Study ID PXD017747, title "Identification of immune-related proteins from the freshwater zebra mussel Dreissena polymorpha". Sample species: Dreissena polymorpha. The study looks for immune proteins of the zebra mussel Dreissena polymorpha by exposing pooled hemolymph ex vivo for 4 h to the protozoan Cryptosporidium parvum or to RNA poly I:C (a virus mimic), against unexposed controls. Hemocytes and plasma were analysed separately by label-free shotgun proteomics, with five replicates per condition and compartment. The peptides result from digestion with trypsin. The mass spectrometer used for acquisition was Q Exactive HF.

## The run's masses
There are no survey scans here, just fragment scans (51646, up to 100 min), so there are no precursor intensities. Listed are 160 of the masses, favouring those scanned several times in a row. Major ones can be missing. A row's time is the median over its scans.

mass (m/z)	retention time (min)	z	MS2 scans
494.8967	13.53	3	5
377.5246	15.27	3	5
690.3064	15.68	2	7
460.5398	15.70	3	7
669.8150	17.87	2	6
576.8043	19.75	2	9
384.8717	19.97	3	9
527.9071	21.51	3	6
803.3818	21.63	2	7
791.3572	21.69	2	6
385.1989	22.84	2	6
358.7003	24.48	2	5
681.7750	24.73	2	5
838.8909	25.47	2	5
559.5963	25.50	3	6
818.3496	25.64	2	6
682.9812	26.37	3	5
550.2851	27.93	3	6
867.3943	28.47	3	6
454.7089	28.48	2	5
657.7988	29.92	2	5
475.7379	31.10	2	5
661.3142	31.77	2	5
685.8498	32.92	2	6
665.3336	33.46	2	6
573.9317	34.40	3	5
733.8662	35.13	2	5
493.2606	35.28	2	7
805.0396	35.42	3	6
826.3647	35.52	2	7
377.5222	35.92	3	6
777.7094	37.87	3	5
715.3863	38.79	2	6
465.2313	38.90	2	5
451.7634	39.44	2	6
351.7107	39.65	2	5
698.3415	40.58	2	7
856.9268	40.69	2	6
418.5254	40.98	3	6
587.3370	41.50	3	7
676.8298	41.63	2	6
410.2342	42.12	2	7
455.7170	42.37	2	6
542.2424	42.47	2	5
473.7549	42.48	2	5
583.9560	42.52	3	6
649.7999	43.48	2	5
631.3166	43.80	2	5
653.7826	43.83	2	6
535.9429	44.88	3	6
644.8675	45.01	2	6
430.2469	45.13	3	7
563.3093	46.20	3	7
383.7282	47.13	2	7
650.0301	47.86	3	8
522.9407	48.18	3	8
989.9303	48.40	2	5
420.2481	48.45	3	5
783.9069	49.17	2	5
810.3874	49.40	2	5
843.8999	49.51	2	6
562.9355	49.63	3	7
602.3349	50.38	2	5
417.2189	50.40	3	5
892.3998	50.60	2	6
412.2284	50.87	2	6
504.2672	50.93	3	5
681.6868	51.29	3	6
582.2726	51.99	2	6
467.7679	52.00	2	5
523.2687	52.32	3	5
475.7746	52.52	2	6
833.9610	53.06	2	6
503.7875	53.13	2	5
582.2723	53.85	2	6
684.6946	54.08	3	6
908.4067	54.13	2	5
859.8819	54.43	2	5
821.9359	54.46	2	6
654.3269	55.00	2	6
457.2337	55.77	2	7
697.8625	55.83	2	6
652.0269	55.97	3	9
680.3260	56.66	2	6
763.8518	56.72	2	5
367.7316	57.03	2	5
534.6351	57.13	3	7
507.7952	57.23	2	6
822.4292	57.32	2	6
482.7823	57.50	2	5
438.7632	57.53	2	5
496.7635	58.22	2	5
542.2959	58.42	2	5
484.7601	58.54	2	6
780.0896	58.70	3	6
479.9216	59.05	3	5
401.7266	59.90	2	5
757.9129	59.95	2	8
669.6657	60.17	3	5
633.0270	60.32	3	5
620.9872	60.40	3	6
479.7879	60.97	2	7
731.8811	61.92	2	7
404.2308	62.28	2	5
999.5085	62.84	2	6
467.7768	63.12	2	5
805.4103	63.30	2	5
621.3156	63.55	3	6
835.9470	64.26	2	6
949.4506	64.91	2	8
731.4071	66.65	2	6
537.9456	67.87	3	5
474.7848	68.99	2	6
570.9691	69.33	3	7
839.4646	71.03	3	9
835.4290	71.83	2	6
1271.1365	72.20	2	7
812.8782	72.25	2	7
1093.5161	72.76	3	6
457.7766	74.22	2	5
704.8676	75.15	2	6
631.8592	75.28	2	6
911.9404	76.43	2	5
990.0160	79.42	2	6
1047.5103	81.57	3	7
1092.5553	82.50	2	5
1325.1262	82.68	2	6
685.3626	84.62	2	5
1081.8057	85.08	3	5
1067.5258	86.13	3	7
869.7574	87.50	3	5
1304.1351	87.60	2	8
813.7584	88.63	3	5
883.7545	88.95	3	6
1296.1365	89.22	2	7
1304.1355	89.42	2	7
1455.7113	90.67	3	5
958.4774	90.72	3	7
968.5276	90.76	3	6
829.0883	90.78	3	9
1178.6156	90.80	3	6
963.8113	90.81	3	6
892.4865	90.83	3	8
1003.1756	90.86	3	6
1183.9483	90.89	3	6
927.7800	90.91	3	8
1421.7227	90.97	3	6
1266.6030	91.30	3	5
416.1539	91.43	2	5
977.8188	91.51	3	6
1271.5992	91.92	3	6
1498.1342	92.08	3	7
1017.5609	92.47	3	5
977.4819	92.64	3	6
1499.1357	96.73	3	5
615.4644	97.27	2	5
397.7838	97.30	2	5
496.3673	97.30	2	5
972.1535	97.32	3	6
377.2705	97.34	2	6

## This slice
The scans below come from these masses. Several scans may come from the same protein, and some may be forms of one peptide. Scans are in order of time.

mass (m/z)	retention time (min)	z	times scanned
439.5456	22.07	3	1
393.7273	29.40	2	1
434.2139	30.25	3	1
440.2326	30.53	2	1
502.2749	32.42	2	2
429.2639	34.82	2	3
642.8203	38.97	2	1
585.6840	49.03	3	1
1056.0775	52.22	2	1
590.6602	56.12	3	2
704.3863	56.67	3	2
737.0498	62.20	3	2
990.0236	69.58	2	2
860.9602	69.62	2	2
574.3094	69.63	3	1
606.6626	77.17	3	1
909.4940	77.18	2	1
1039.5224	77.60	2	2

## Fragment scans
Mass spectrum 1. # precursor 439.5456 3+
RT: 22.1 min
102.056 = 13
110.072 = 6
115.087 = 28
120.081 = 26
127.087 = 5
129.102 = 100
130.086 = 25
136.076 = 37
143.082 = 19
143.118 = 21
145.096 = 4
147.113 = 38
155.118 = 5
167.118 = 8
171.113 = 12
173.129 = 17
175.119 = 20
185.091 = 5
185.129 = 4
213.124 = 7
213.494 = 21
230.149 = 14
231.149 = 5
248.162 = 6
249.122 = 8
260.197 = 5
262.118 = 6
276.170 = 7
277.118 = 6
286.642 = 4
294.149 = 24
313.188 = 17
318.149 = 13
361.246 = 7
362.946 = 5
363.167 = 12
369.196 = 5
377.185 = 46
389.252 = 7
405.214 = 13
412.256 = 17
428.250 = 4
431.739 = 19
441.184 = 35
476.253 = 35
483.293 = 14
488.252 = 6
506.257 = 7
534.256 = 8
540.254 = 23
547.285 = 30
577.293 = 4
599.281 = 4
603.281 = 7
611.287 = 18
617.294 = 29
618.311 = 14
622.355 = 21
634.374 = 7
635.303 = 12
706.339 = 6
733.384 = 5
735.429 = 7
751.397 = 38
Peak identities:
147.11  y1
294.15  y2
441.18  y3
540.25  y4
611.29  y5
276.17  b2
405.21  b3
534.26  b4
635.30  b5
318.15  b5^2+
706.34  b6
129.10  y1-H2O
130.09  y1-NH3
230.15  y2-CH4SO
277.12  y2-NH3
377.19  y3-CH4SO
476.25  y4-CH4SO
262.12  y4-NH3^2+
617.29  b5-H2O
506.26  a4
102.06  immonium E
120.08  immonium F
Top hit: KFEETAAVM[Oxidation]M[Oxidation]K
Chance of being right: 99%
Next best: n/a
Source protein: MIB/HERC2 domain-containing protein (DPMN_061406, A0A9D4C7D6)

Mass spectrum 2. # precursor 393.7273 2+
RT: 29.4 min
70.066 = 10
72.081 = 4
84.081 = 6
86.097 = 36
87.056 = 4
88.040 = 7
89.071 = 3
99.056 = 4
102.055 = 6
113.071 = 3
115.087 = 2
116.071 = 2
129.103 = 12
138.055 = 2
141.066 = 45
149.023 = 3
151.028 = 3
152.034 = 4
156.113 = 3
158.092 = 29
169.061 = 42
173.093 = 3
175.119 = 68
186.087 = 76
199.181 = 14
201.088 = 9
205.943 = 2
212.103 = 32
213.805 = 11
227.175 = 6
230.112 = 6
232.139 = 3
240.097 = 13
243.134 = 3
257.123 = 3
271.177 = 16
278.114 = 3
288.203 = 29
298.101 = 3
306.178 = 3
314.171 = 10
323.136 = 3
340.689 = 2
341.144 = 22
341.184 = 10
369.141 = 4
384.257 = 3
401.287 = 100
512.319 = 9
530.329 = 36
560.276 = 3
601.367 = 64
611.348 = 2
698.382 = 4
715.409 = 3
Peak identities:
175.12  y1
288.20  y2
401.29  y3
530.33  y4
601.37  y5
715.41  y6
186.09  b2
257.12  b3
271.18  y2-NH3
384.26  y3-NH3
512.32  y4-H2O
698.38  y6-NH3
169.06  b2-NH3
240.10  b3-NH3
369.14  b4-NH3
158.09  a2
173.09  int(AE-CO)
199.18  int(IL-CO)
201.09  int(AE)
227.18  int(IL)
243.13  int(EI)
314.17  int(AEI)
86.10  immonium L/I
87.06  immonium N
102.06  immonium E
Top hit: ANAEILR
Chance of being right: 35%
Next best: ANAELIR, probability 30%; ANAELLR, probability 30%
Mass alone cannot separate the I and L versions.
Source protein: MIB/HERC2 domain-containing protein (DPMN_061406, A0A9D4C7D6)

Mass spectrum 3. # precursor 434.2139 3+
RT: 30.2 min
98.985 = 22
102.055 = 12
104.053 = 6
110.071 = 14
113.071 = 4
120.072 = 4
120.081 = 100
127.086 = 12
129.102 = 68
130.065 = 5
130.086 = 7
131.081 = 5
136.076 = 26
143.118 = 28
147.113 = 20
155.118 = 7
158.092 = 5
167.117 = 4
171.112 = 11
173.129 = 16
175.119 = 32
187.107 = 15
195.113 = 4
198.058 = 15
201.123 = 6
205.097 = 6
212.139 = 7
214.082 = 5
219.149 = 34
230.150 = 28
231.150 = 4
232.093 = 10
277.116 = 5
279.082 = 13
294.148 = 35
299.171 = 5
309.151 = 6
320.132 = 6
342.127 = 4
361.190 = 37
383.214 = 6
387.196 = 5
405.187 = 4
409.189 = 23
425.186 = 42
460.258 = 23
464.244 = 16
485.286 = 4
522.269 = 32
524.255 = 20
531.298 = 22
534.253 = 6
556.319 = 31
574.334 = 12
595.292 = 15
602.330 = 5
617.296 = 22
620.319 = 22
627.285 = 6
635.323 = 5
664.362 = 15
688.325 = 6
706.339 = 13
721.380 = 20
Compared with scan 1, this peptide measures about 16.00 Da lighter. The peaks in common include scan 1's b4, b6, y1 and y2. Shifted by that mass: scan 1's y3 to 425.19, y4 to 524.26, y5 to 595.29.
Peak identities:
147.11  y1
294.15  y2
425.19  y3
524.26  y4
595.29  y5
534.25  b4
706.34  b6
129.10  y1-H2O
130.09  y1-NH3
230.15  y2-CH4SO
361.19  y3-CH4SO
460.26  y4-CH4SO
531.30  y5-CH4SO
602.33  y6-CH4SO
617.30  b5-H2O
309.15  b5-H2O^2+
688.33  b6-H2O
102.06  immonium E
104.05  immonium M
120.08  immonium F
Top hit: KFEETAAVMM[Oxidation]K
Chance of being right: 95%
Next best: n/a
Source protein: MIB/HERC2 domain-containing protein (DPMN_061406, A0A9D4C7D6)

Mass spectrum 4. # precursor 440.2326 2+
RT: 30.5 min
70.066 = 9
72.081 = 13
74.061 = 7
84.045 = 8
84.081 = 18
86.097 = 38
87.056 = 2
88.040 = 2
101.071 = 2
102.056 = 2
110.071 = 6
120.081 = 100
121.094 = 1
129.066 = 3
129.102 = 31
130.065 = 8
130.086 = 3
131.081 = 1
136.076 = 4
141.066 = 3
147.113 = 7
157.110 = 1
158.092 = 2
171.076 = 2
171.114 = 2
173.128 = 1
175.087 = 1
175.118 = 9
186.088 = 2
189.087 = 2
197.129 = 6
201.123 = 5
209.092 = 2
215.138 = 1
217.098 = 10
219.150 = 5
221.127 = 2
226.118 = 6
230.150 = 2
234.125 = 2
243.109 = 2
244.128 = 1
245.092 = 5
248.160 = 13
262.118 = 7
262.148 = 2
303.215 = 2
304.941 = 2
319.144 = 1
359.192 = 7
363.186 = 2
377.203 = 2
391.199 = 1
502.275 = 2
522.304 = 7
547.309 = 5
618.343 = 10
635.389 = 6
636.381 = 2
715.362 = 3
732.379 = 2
Peak identities:
147.11  y1
248.16  y2
377.20  y3
547.31  y5
618.34  y6
262.12  b2
129.10  y1-H2O
130.09  y1-NH3
230.15  y2-H2O
359.19  y3-H2O
715.36  y7-NH3
245.09  b2-NH3
234.13  a2
101.07  int(AG-CO)
129.07  int(AG)
158.09  int(NA-CO)
171.11  int(GI)
186.09  int(NA)
243.11  int(NAG)
74.06  immonium T
84.05  immonium E-H2O
84.08  immonium K-NH3
86.10  immonium L/I
87.06  immonium N
102.06  immonium E
120.08  immonium F
Top hit: FNAGIETK
Chance of being right: 99%
Next best: n/a
Source protein: a variant or close relative of MIB/HERC2 domain-containing protein (DPMN_061406, A0A9D4C7D6)

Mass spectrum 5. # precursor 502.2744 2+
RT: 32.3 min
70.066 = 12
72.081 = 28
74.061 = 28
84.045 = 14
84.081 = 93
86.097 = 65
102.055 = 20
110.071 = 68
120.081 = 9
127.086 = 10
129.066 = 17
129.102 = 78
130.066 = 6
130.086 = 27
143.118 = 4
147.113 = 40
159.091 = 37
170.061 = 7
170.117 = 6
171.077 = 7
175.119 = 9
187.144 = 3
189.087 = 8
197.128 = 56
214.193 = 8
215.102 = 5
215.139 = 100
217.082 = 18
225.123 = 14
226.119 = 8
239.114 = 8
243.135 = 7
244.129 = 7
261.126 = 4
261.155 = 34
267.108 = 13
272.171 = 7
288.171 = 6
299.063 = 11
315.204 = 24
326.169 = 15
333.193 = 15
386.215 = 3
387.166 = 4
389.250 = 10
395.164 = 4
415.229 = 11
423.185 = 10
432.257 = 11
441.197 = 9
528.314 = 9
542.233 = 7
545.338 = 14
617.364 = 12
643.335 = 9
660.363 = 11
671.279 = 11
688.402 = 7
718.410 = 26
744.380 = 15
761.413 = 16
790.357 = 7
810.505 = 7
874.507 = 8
Peak identities:
147.11  y1
261.16  y2
432.26  y3
545.34  y4
660.36  y5
761.41  y6
874.51  y7
243.14  b2
129.10  y1-H2O
130.09  y1-NH3
244.13  y2-NH3
415.23  y3-NH3
528.31  y4-NH3
643.34  y5-NH3
744.38  y6-NH3
225.12  b2-H2O
326.17  b3-H2O
441.20  b4-H2O
102.06  a1
215.14  a2
74.06  immonium T
84.05  immonium E-H2O
84.08  immonium K-NH3
86.10  immonium L/I
Top hit: EITDLK[Carbamyl]NK
Chance of being right: 90%
Next best: n/a
Source protein: MIB/HERC2 domain-containing protein (DPMN_061406, A0A9D4C7D6)

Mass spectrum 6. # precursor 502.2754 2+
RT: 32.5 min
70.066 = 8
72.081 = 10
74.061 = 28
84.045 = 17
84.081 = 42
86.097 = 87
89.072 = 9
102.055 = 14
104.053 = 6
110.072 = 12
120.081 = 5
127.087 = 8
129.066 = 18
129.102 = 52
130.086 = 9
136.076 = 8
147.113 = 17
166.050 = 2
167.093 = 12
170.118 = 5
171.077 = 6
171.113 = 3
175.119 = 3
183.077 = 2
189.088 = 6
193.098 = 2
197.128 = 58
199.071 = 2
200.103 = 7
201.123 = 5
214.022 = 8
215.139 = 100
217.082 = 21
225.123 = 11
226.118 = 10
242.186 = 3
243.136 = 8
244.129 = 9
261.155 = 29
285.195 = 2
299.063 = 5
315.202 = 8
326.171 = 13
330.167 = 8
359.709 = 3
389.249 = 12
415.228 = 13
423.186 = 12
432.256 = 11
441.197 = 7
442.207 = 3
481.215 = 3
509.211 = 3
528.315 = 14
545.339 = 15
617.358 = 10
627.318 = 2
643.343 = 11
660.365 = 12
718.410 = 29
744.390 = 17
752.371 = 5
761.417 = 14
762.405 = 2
The same precursor as scan 5 and at about the same time. The peaks in common include scan 5's b2, y1, y2, y3, y4, y5 and y6.
Peak identities:
147.11  y1
261.16  y2
432.26  y3
545.34  y4
660.37  y5
761.42  y6
243.14  b2
129.10  y1-H2O
130.09  y1-NH3
244.13  y2-NH3
415.23  y3-NH3
528.32  y4-NH3
643.34  y5-NH3
744.39  y6-NH3
225.12  b2-H2O
326.17  b3-H2O
441.20  b4-H2O
102.06  a1
215.14  a2
189.09  int(TD-CO)
199.07  int(TD-H2O)
217.08  int(TD)
330.17  int(ITD)
74.06  immonium T
84.05  immonium E-H2O
84.08  immonium K-NH3
86.10  immonium L/I
Top hit: EITDLK[Carbamyl]NK
Chance of being right: 90%
Next best: n/a
Source protein: MIB/HERC2 domain-containing protein (DPMN_061406, A0A9D4C7D6)

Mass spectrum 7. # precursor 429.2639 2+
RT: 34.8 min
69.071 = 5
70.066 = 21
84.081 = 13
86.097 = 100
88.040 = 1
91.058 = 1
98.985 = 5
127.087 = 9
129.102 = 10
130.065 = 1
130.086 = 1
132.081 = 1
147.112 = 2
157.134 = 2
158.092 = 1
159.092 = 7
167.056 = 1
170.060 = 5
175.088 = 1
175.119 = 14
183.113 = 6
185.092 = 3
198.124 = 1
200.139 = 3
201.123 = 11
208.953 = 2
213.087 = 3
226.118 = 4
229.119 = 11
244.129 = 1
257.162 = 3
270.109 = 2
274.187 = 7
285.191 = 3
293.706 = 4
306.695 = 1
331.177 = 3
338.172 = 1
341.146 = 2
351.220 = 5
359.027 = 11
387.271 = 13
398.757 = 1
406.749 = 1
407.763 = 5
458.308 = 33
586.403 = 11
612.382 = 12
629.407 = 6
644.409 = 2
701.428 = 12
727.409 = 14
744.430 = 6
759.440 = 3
Peak identities:
175.12  y1
274.19  y2
387.27  y3
458.31  y4
629.41  y5
744.43  y6
229.12  b2
158.09  y1-NH3
257.16  y2-NH3
612.38  y5-NH3
306.70  y5-NH3^2+
727.41  y6-NH3
201.12  a2
86.10  immonium L/I
88.04  immonium D
Top hit: IDK[Carbamyl]AIVR
Chance of being right: 80%
Next best: [Carbamyl]-IDKAIVR, probability 5%
These differ only in where the modification sits.
Source protein: MIB/HERC2 domain-containing protein (DPMN_061406, A0A9D4C7D6)

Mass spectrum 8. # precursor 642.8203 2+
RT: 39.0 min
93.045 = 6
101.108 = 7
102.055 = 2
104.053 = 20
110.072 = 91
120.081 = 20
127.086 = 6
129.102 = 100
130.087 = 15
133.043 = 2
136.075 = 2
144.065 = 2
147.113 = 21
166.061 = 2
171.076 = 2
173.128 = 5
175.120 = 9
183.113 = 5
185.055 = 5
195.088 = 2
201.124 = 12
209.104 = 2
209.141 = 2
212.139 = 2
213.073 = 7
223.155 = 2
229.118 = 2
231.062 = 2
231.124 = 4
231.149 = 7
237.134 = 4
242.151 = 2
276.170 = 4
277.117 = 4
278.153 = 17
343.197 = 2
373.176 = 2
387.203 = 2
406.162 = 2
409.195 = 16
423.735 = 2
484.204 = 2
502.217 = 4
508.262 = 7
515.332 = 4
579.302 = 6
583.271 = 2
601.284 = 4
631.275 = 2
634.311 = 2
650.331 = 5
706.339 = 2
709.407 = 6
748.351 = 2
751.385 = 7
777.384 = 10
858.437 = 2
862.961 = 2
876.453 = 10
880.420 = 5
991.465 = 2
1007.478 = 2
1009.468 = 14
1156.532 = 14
Compared with scan 3, the neutral mass is about 15.99 Da lighter. Recurring here: scan 3's b6 and y1. Shifted by that mass: scan 3's y2 to 278.15, y3 to 409.20, y4 to 508.26, y5 to 579.30.
Peak identities:
147.11  y1
278.15  y2
409.20  y3
508.26  y4
579.30  y5
650.33  y6
751.39  y7
880.42  y8
1009.47  y9
1156.53  y10
276.17  b2
706.34  b6
777.38  b7
876.45  b8
1007.48  b9
129.10  y1-H2O
130.09  y1-NH3
991.47  y9-H2O
387.20  b3-H2O
858.44  b8-H2O
101.11  a1
634.31  precursor-NH3^2+
242.15  int(AAV)
343.20  int(TAAV)
406.16  int(FEE)
102.06  immonium E
104.05  immonium M
120.08  immonium F
Top hit: KFEETAAVMMK
Chance of being right: 99%
Next best: n/a
Source protein: MIB/HERC2 domain-containing protein (DPMN_061406, A0A9D4C7D6)

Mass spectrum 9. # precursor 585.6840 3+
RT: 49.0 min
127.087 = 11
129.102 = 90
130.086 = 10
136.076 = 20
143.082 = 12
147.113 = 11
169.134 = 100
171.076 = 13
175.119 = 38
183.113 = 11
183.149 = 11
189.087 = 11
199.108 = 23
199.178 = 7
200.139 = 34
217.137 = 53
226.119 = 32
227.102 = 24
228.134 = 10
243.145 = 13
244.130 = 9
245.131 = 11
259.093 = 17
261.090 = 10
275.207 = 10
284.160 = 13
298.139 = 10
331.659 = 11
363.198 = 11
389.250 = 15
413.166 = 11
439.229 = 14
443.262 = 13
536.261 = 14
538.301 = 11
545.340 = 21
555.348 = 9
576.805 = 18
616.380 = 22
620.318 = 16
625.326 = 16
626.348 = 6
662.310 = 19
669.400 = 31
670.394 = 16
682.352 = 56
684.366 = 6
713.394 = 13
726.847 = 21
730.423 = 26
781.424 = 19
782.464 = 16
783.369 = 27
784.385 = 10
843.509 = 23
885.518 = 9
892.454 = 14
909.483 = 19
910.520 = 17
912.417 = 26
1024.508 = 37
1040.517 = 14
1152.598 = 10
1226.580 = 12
Peak identities:
147.11  y1
275.21  y2
389.25  y3
545.34  y5
616.38  y6
730.42  y7
843.51  y8
228.13  b2
669.40  b6
782.46  b7
910.52  b8
129.10  y1-H2O
130.09  y1-NH3
713.39  y7-NH3
538.30  b5-H2O
200.14  a2
Top hit: NLKAELLQLNAGVNKK at M+2
Chance of being right: 99%
Next best: n/a
Source protein: MIB/HERC2 domain-containing protein (DPMN_061406, A0A9D4C7D6)

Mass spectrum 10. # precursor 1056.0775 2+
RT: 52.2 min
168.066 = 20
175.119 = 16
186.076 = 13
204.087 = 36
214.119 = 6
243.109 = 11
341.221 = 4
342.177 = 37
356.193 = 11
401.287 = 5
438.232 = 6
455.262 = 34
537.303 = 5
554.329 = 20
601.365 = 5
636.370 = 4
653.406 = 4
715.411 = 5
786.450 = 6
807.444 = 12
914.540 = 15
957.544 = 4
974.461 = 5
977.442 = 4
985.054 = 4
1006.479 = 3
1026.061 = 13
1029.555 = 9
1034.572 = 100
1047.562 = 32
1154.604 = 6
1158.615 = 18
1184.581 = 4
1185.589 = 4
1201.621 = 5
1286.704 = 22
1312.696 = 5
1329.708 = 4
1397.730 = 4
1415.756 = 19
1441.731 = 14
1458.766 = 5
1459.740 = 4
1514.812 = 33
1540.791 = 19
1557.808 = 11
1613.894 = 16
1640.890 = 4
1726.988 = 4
Peak identities:
175.12  y1
401.29  y3
601.37  y5
715.41  y6
786.45  y7
914.54  y8
1029.56  y9
1158.62  y10
1329.71  y11
1458.77  y12
1557.81  y13
214.12  b2
342.18  b3
455.26  b4
554.33  b5
653.41  b6
1312.70  y11-NH3
1441.73  y12-NH3
1540.79  y13-NH3
438.23  b4-NH3
537.30  b5-NH3
636.37  b6-NH3
1047.56  precursor-NH3^2+
243.11  int(NQ)
341.22  int(QLV)
356.19  int(NQL)
Top hit: VNQLVVEK[Carbamyl]EDKANAELLR
Chance of being right: 75%
Next best: VNQLVVEKEDK[Carbamyl]ANAELLR, probability 10%
These differ only in where the modification sits.
Source protein: MIB/HERC2 domain-containing protein (DPMN_061406, A0A9D4C7D6)

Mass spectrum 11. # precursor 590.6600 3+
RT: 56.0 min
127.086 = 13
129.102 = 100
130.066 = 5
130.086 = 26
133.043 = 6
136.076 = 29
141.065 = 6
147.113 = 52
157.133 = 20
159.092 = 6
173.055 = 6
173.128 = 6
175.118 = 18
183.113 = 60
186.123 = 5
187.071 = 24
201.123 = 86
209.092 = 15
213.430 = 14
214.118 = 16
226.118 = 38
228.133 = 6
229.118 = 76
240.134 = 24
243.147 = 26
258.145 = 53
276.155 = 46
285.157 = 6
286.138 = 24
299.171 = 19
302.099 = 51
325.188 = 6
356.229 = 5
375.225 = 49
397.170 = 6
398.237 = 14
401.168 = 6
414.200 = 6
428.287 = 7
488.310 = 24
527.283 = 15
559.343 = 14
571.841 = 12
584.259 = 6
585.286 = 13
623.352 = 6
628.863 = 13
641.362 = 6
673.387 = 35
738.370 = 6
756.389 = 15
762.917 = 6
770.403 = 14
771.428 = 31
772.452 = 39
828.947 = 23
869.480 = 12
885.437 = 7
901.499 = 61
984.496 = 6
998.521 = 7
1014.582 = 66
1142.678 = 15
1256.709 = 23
Peak identities:
147.11  y1
276.16  y2
375.23  y3
488.31  y4
559.34  y5
673.39  y6
772.45  y7
901.50  y8
1014.58  y9
1142.68  y10
571.84  y10^2+
1256.71  y11
628.86  y11^2+
771.43  y14^2+
828.95  y15^2+
229.12  b2
286.14  b3
756.39  b7
869.48  b8
998.52  b9
129.10  y1-H2O
130.09  y1-NH3
130.07  y2-NH3^2+
762.92  y14-NH3^2+
397.17  b4-H2O
738.37  b7-H2O
201.12  a2
258.15  a3
173.06  int(DG)
186.12  int(VN-CO)
187.07  int(GE)
214.12  int(VN)
243.15  int(NK)
285.16  int(VNA)
299.17  int(NAL)
302.10  int(DGE)
356.23  int(NKL)
398.24  int(VNAL)
401.17  int(DGEV)
414.20  int(EVNA)
Top hit: LDGEVNKLEVNALVEK
Chance of being right: 99%
Next best: n/a
Source protein: MIB/HERC2 domain-containing protein (DPMN_061406, A0A9D4C7D6)

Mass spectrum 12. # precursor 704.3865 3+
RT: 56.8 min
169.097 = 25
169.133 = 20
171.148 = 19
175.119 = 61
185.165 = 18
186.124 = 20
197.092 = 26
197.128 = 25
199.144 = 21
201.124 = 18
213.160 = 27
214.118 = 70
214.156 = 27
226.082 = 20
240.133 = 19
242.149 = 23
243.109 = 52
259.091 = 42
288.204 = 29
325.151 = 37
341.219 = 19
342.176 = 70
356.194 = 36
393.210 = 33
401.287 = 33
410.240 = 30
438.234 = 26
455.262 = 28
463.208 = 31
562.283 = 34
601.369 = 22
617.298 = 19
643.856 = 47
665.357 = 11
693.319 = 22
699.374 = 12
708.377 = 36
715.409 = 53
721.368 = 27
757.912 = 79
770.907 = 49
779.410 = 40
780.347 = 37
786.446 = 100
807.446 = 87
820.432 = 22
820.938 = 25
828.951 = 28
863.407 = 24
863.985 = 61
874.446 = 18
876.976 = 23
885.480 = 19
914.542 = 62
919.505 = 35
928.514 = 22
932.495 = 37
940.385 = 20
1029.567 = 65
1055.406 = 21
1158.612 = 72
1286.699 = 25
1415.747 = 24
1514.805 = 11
Peak identities: nothing assigned
Top hit: unknown

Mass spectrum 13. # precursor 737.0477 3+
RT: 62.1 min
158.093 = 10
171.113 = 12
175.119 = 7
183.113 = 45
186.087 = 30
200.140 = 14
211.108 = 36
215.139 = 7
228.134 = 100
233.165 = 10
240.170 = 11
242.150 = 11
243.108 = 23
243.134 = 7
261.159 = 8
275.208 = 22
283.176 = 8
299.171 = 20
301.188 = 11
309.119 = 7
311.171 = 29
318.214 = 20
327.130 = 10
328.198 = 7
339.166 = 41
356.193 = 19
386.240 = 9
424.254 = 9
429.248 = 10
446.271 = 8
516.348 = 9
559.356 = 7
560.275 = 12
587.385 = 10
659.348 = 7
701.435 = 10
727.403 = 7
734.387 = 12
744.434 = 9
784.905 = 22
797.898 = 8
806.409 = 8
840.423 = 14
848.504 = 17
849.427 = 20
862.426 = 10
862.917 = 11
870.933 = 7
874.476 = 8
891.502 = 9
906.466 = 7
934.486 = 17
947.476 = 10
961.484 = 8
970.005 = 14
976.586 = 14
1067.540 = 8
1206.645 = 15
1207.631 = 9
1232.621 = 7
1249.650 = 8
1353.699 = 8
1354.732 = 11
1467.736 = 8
Peak identities: nothing assigned
Top hit: none found

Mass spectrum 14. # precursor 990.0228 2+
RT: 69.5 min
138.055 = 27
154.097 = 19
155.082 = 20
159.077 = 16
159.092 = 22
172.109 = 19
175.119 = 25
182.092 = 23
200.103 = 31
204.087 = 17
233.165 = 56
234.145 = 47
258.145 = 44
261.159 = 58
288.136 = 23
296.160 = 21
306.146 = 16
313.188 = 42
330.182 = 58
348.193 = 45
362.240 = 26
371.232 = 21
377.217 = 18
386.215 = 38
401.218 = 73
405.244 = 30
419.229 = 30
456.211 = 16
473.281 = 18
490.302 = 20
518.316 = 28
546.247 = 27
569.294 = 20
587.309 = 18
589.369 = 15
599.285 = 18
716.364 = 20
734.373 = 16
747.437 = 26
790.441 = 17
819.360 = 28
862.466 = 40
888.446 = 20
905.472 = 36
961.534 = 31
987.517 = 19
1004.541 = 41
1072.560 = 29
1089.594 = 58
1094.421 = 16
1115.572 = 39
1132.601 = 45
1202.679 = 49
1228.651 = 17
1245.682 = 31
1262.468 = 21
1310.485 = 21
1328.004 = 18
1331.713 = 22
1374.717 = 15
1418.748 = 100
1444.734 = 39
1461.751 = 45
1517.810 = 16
Peak identities:
234.15  y2
405.24  y3
589.37  y5
790.44  y7
905.47  y8
1004.54  y9
1132.60  y10
1245.68  y11
1374.72  y12
261.16  b2
348.19  b3
419.23  b4
734.37  b7
888.45  y8-NH3
987.52  y9-NH3
1115.57  y10-NH3
1228.65  y11-NH3
1444.73  y13-NH3
330.18  b3-H2O
401.22  b4-H2O
716.36  b7-H2O
233.17  a2
159.08  int(SA)
258.15  int(SAV)
288.14  int(FSA-H2O)
306.15  int(FSA)
Top hit: LFSAVSEIQVDNSALK[Carbamyl]SK
Chance of being right: 90%
Next best: n/a
Source protein: MIB/HERC2 domain-containing protein (DPMN_061406, A0A9D4C7D6)

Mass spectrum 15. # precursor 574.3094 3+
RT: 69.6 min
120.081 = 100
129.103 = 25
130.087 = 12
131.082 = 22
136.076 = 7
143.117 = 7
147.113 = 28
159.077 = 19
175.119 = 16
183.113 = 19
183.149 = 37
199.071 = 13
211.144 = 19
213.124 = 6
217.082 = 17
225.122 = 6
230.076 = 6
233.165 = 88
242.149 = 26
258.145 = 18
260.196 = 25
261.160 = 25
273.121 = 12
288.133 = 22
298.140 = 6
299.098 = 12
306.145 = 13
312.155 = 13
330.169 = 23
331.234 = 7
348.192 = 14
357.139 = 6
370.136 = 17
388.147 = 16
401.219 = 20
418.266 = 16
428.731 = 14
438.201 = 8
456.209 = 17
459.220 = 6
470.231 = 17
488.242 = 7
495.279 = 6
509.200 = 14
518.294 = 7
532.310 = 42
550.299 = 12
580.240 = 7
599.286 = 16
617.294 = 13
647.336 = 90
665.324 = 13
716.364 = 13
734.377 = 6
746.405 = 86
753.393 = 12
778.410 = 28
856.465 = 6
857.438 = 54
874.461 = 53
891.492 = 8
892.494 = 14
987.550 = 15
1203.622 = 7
Compared with scan 14, this peptide measures about 258.12 Da lighter. Recurring here: that scan's b2, b3 and b7. Moved by the same mass: scan 14's y7 to 532.31 (y5 here), y8 to 647.34 (y6 here), y9 to 746.41 (y7 here), y10 to 874.46 (y8 here), y11 to 987.55 (y9 here).
Peak identities:
147.11  y1
260.20  y2
331.23  y3
418.27  y4
532.31  y5
647.34  y6
746.41  y7
874.46  y8
987.55  y9
1203.62  y11
261.16  b2
348.19  b3
518.29  b5
734.38  b7
129.10  y1-H2O
130.09  y1-NH3
258.15  y5-NH3^2+
857.44  y8-NH3
428.73  y8-H2O^2+
401.22  b4-H2O
716.36  b7-H2O
233.17  a2
199.07  int(SE-H2O)
217.08  int(SE)
230.08  int(DN)
242.15  int(IQ)
273.12  int(NSA)
288.13  int(FSA-H2O)
306.15  int(FSA)
388.15  int(DNSA)
120.08  immonium F
Top hit: LFSAVSEIQVDNSALK
Chance of being right: 99%
Next best: n/a
Source protein: MIB/HERC2 domain-containing protein (DPMN_061406, A0A9D4C7D6)
Probable second peptide in the scan: SAPLIDFVER/2 at m/z 573.81, with b2 159.08, y1 175.12, y4 550.30, y5 665.32, y6 778.41, y7 891.49

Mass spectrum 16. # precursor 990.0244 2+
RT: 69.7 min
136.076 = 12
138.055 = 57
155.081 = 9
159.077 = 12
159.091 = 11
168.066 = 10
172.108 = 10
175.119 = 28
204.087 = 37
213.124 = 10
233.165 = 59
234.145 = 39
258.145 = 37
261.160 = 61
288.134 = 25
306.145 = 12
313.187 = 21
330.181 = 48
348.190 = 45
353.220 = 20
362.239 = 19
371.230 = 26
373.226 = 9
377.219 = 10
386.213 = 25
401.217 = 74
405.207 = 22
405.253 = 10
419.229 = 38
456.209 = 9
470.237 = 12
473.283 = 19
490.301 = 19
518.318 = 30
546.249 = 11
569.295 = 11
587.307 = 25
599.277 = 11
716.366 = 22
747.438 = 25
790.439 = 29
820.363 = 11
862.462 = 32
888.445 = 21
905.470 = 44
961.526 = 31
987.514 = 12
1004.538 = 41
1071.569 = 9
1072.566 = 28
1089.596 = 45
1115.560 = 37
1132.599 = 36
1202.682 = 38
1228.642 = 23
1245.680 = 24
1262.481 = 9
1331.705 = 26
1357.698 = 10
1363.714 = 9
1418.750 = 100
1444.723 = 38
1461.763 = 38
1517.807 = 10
The same neutral mass and time as scan 14, whose b4, y2, y3, y7, y8, y9, y10 and y11 recur. So this is probably the same peptide, although on its own this scan gives no match.
Peak identities: nothing assigned
Top hit: no reliable match

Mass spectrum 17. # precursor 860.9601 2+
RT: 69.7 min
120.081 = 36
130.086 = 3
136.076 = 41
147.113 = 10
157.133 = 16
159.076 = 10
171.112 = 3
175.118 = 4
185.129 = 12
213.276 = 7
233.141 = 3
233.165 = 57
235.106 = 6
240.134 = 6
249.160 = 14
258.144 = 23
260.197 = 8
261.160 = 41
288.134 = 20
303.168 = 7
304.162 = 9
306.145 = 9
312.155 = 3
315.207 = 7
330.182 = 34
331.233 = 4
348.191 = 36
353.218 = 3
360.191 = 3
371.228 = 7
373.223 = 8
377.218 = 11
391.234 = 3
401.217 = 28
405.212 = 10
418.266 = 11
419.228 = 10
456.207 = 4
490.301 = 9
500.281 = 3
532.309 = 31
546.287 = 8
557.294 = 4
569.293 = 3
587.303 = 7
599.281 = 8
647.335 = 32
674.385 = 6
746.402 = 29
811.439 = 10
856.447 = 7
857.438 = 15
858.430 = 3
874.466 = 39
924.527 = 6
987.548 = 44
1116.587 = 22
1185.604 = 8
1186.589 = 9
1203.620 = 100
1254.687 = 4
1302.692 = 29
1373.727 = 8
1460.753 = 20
The same neutral mass as scan 15, at another charge and at about the same time. Shared peaks include that scan's y3, y4, y5, y6, y7, y8, y9 and y11.
Peak identities:
147.11  y1
260.20  y2
331.23  y3
418.27  y4
532.31  y5
647.34  y6
746.40  y7
874.47  y8
987.55  y9
1116.59  y10
1203.62  y11
1302.69  y12
1373.73  y13
1460.75  y14
261.16  b2
348.19  b3
419.23  b4
130.09  y1-NH3
856.45  y8-H2O
857.44  y8-NH3
1185.60  y11-H2O
1186.59  y11-NH3
330.18  b3-H2O
401.22  b4-H2O
500.28  b5-H2O
233.17  a2
391.23  a4
159.08  int(SA)
171.11  int(AV)
235.11  int(FS)
240.13  int(SAV-H2O)
258.14  int(SAV)
288.13  int(FSA-H2O)
306.15  int(FSA)
405.21  int(FSAV)
120.08  immonium F
Top hit: LFSAVSEIQVDNSALK
Chance of being right: 99%
Next best: n/a
Source protein: MIB/HERC2 domain-containing protein (DPMN_061406, A0A9D4C7D6)
Probable second peptide in the scan: AIYIC[Carbamidomethyl]DGSQDEATEVIHKLEER/3 at m/z 859.42, with y1 175.12, b2 185.13, y2 304.16, y4 546.29, y5 674.39, y6 811.44, y7 924.53

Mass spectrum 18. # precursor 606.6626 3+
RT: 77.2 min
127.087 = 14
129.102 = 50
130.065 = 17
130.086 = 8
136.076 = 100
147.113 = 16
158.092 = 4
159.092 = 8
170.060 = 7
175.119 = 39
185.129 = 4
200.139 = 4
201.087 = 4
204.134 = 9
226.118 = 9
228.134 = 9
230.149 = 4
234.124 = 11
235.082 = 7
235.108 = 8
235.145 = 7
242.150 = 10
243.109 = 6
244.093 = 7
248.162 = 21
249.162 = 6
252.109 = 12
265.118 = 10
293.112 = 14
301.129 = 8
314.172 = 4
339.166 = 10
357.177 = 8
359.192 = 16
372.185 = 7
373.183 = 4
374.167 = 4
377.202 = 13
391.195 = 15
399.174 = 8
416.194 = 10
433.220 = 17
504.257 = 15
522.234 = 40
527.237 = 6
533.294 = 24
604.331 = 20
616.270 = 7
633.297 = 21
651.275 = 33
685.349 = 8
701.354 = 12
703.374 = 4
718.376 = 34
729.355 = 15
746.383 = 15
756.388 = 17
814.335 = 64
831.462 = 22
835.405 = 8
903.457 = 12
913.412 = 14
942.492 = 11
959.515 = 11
Peak identities:
147.11  y1
248.16  y2
377.20  y3
533.29  y5
604.33  y6
718.38  y7
831.46  y8
959.52  y9
433.22  b3
504.26  b4
633.30  b5
746.38  b6
129.10  y1-H2O
130.09  y1-NH3
230.15  y2-H2O
359.19  y3-H2O
701.35  y7-NH3
942.49  y9-NH3
416.19  b3-NH3
616.27  b5-NH3
729.36  b6-NH3
234.12  a2
228.13  int(AGV)
243.11  int(NAG)
314.17  int(AEL)
357.18  int(AGVE)
Top hit: NFK[Carbamyl]AELLQLNAGVETK
Chance of being right: 75%
Next best: [Carbamyl]-NFKAELLQLNAGVETK, probability 10%
These differ only in where the modification sits.
Source protein: MIB/HERC2 domain-containing protein (DPMN_061406, A0A9D4C7D6)

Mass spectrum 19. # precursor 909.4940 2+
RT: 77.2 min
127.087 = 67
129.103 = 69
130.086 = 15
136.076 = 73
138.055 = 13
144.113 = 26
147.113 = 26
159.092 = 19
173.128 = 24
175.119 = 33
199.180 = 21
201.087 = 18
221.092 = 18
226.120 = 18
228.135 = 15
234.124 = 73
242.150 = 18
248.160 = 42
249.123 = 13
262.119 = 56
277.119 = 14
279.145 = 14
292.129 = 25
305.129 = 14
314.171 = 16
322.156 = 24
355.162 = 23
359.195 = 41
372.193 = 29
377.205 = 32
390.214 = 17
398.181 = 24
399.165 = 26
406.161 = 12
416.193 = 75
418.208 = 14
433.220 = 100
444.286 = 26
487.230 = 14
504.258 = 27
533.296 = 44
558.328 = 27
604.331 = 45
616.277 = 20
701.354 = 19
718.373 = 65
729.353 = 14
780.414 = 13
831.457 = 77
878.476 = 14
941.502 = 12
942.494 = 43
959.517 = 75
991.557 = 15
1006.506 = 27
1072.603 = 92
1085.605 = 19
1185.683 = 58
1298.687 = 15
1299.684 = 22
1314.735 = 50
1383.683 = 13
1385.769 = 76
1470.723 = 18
Peak identities:
147.11  y1
248.16  y2
377.21  y3
533.30  y5
604.33  y6
718.37  y7
831.46  y8
959.52  y9
1072.60  y10
1185.68  y11
1314.74  y12
1385.77  y13
262.12  b2
433.22  b3
504.26  b4
129.10  y1-H2O
130.09  y1-NH3
359.20  y3-H2O
941.50  y9-H2O
942.49  y9-NH3
416.19  b3-NH3
487.23  b4-NH3
616.28  b5-NH3
729.35  b6-NH3
234.12  a2
201.09  int(AE)
228.14  int(LN)
242.15  int(LQ)
314.17  int(AEL)
390.21  int(FK[Carbamyl]A)
Top hit: NFK[Carbamyl]AELLQLNAGVETK
Chance of being right: 90%
Next best: n/a
Source protein: MIB/HERC2 domain-containing protein (DPMN_061406, A0A9D4C7D6)

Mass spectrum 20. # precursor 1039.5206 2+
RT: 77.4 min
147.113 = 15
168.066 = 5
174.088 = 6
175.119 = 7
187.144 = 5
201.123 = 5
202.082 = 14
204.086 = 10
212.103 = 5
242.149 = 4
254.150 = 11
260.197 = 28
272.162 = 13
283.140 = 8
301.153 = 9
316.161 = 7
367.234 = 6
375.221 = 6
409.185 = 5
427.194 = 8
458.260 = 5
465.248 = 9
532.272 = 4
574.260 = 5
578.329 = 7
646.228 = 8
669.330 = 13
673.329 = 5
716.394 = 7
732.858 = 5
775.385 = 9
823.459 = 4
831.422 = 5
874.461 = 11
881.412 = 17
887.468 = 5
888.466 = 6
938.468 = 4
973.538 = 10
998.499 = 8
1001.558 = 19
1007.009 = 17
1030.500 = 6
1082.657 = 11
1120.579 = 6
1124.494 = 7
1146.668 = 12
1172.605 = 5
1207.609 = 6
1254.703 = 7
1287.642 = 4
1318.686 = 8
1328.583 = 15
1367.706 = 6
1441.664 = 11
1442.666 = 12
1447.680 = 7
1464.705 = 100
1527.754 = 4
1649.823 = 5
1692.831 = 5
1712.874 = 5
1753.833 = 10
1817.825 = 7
Peak identities:
147.11  y1
260.20  y2
375.22  y3
1146.67  y9
1318.69  y11
716.39  y12^2+
831.42  y14^2+
938.47  y16^2+
202.08  b2
301.15  b3
646.23  b6
1442.67  b13
1817.83  b16
458.26  y4-CH4SO
1082.66  y9-CH4SO
1254.70  y11-CH4SO
1712.87  y15-CH4SO
283.14  b3-H2O
174.09  a2
1007.01  precursor-CH4SO^2+
1030.50  precursor-NH3^2+
Top hit: NSVDDDIGDIRLEIM[Oxidation]DLK at M+1
Chance of being right: 90%
Next best: n/a
Source protein: a variant or close relative of MIB/HERC2 domain-containing protein (DPMN_061406, A0A9D4C7D6)

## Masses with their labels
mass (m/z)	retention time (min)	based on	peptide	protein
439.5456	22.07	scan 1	KFEETAAVM[Oxidation]M[Oxidation]K	MIB/HERC2 domain-containing protein (A0A9D4C7D6)
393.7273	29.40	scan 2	ANAEILR (I or L uncertain)	MIB/HERC2 domain-containing protein (A0A9D4C7D6)
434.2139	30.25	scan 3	KFEETAAVMM[Oxidation]K	MIB/HERC2 domain-containing protein (A0A9D4C7D6)
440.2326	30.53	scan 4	FNAGIETK	a variant or close relative of MIB/HERC2 domain-containing protein (A0A9D4C7D6)
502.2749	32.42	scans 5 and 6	EITDLK[Carbamyl]NK	MIB/HERC2 domain-containing protein (A0A9D4C7D6)
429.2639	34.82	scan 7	IDK[Carbamyl]AIVR (site uncertain)	MIB/HERC2 domain-containing protein (A0A9D4C7D6)
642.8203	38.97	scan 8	KFEETAAVMMK	MIB/HERC2 domain-containing protein (A0A9D4C7D6)
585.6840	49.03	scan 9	NLKAELLQLNAGVNKK at M+2	MIB/HERC2 domain-containing protein (A0A9D4C7D6)
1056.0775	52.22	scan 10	VNQLVVEK[Carbamyl]EDKANAELLR (site uncertain)	MIB/HERC2 domain-containing protein (A0A9D4C7D6)
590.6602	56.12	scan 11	LDGEVNKLEVNALVEK	MIB/HERC2 domain-containing protein (A0A9D4C7D6)
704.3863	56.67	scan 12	unlabelled	-
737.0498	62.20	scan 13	unlabelled	-
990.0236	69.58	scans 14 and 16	LFSAVSEIQVDNSALK[Carbamyl]SK	MIB/HERC2 domain-containing protein (A0A9D4C7D6)
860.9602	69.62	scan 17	LFSAVSEIQVDNSALK	MIB/HERC2 domain-containing protein (A0A9D4C7D6)
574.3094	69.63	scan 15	LFSAVSEIQVDNSALK	MIB/HERC2 domain-containing protein (A0A9D4C7D6)
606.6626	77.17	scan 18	NFK[Carbamyl]AELLQLNAGVETK (site uncertain)	MIB/HERC2 domain-containing protein (A0A9D4C7D6)
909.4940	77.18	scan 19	NFK[Carbamyl]AELLQLNAGVETK	MIB/HERC2 domain-containing protein (A0A9D4C7D6)
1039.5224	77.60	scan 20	NSVDDDIGDIRLEIM[Oxidation]DLK at M+1	a variant or close relative of MIB/HERC2 domain-containing protein (A0A9D4C7D6)

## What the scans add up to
- Scans 1, 2, 3, 4, 5, 6, 7, 8, 9, 10, 11, 14, 15, 17, 18, 19 and 20: 12 peptides of MIB/HERC2 domain-containing protein (DPMN_061406, A0A9D4C7D6) or of its close relatives.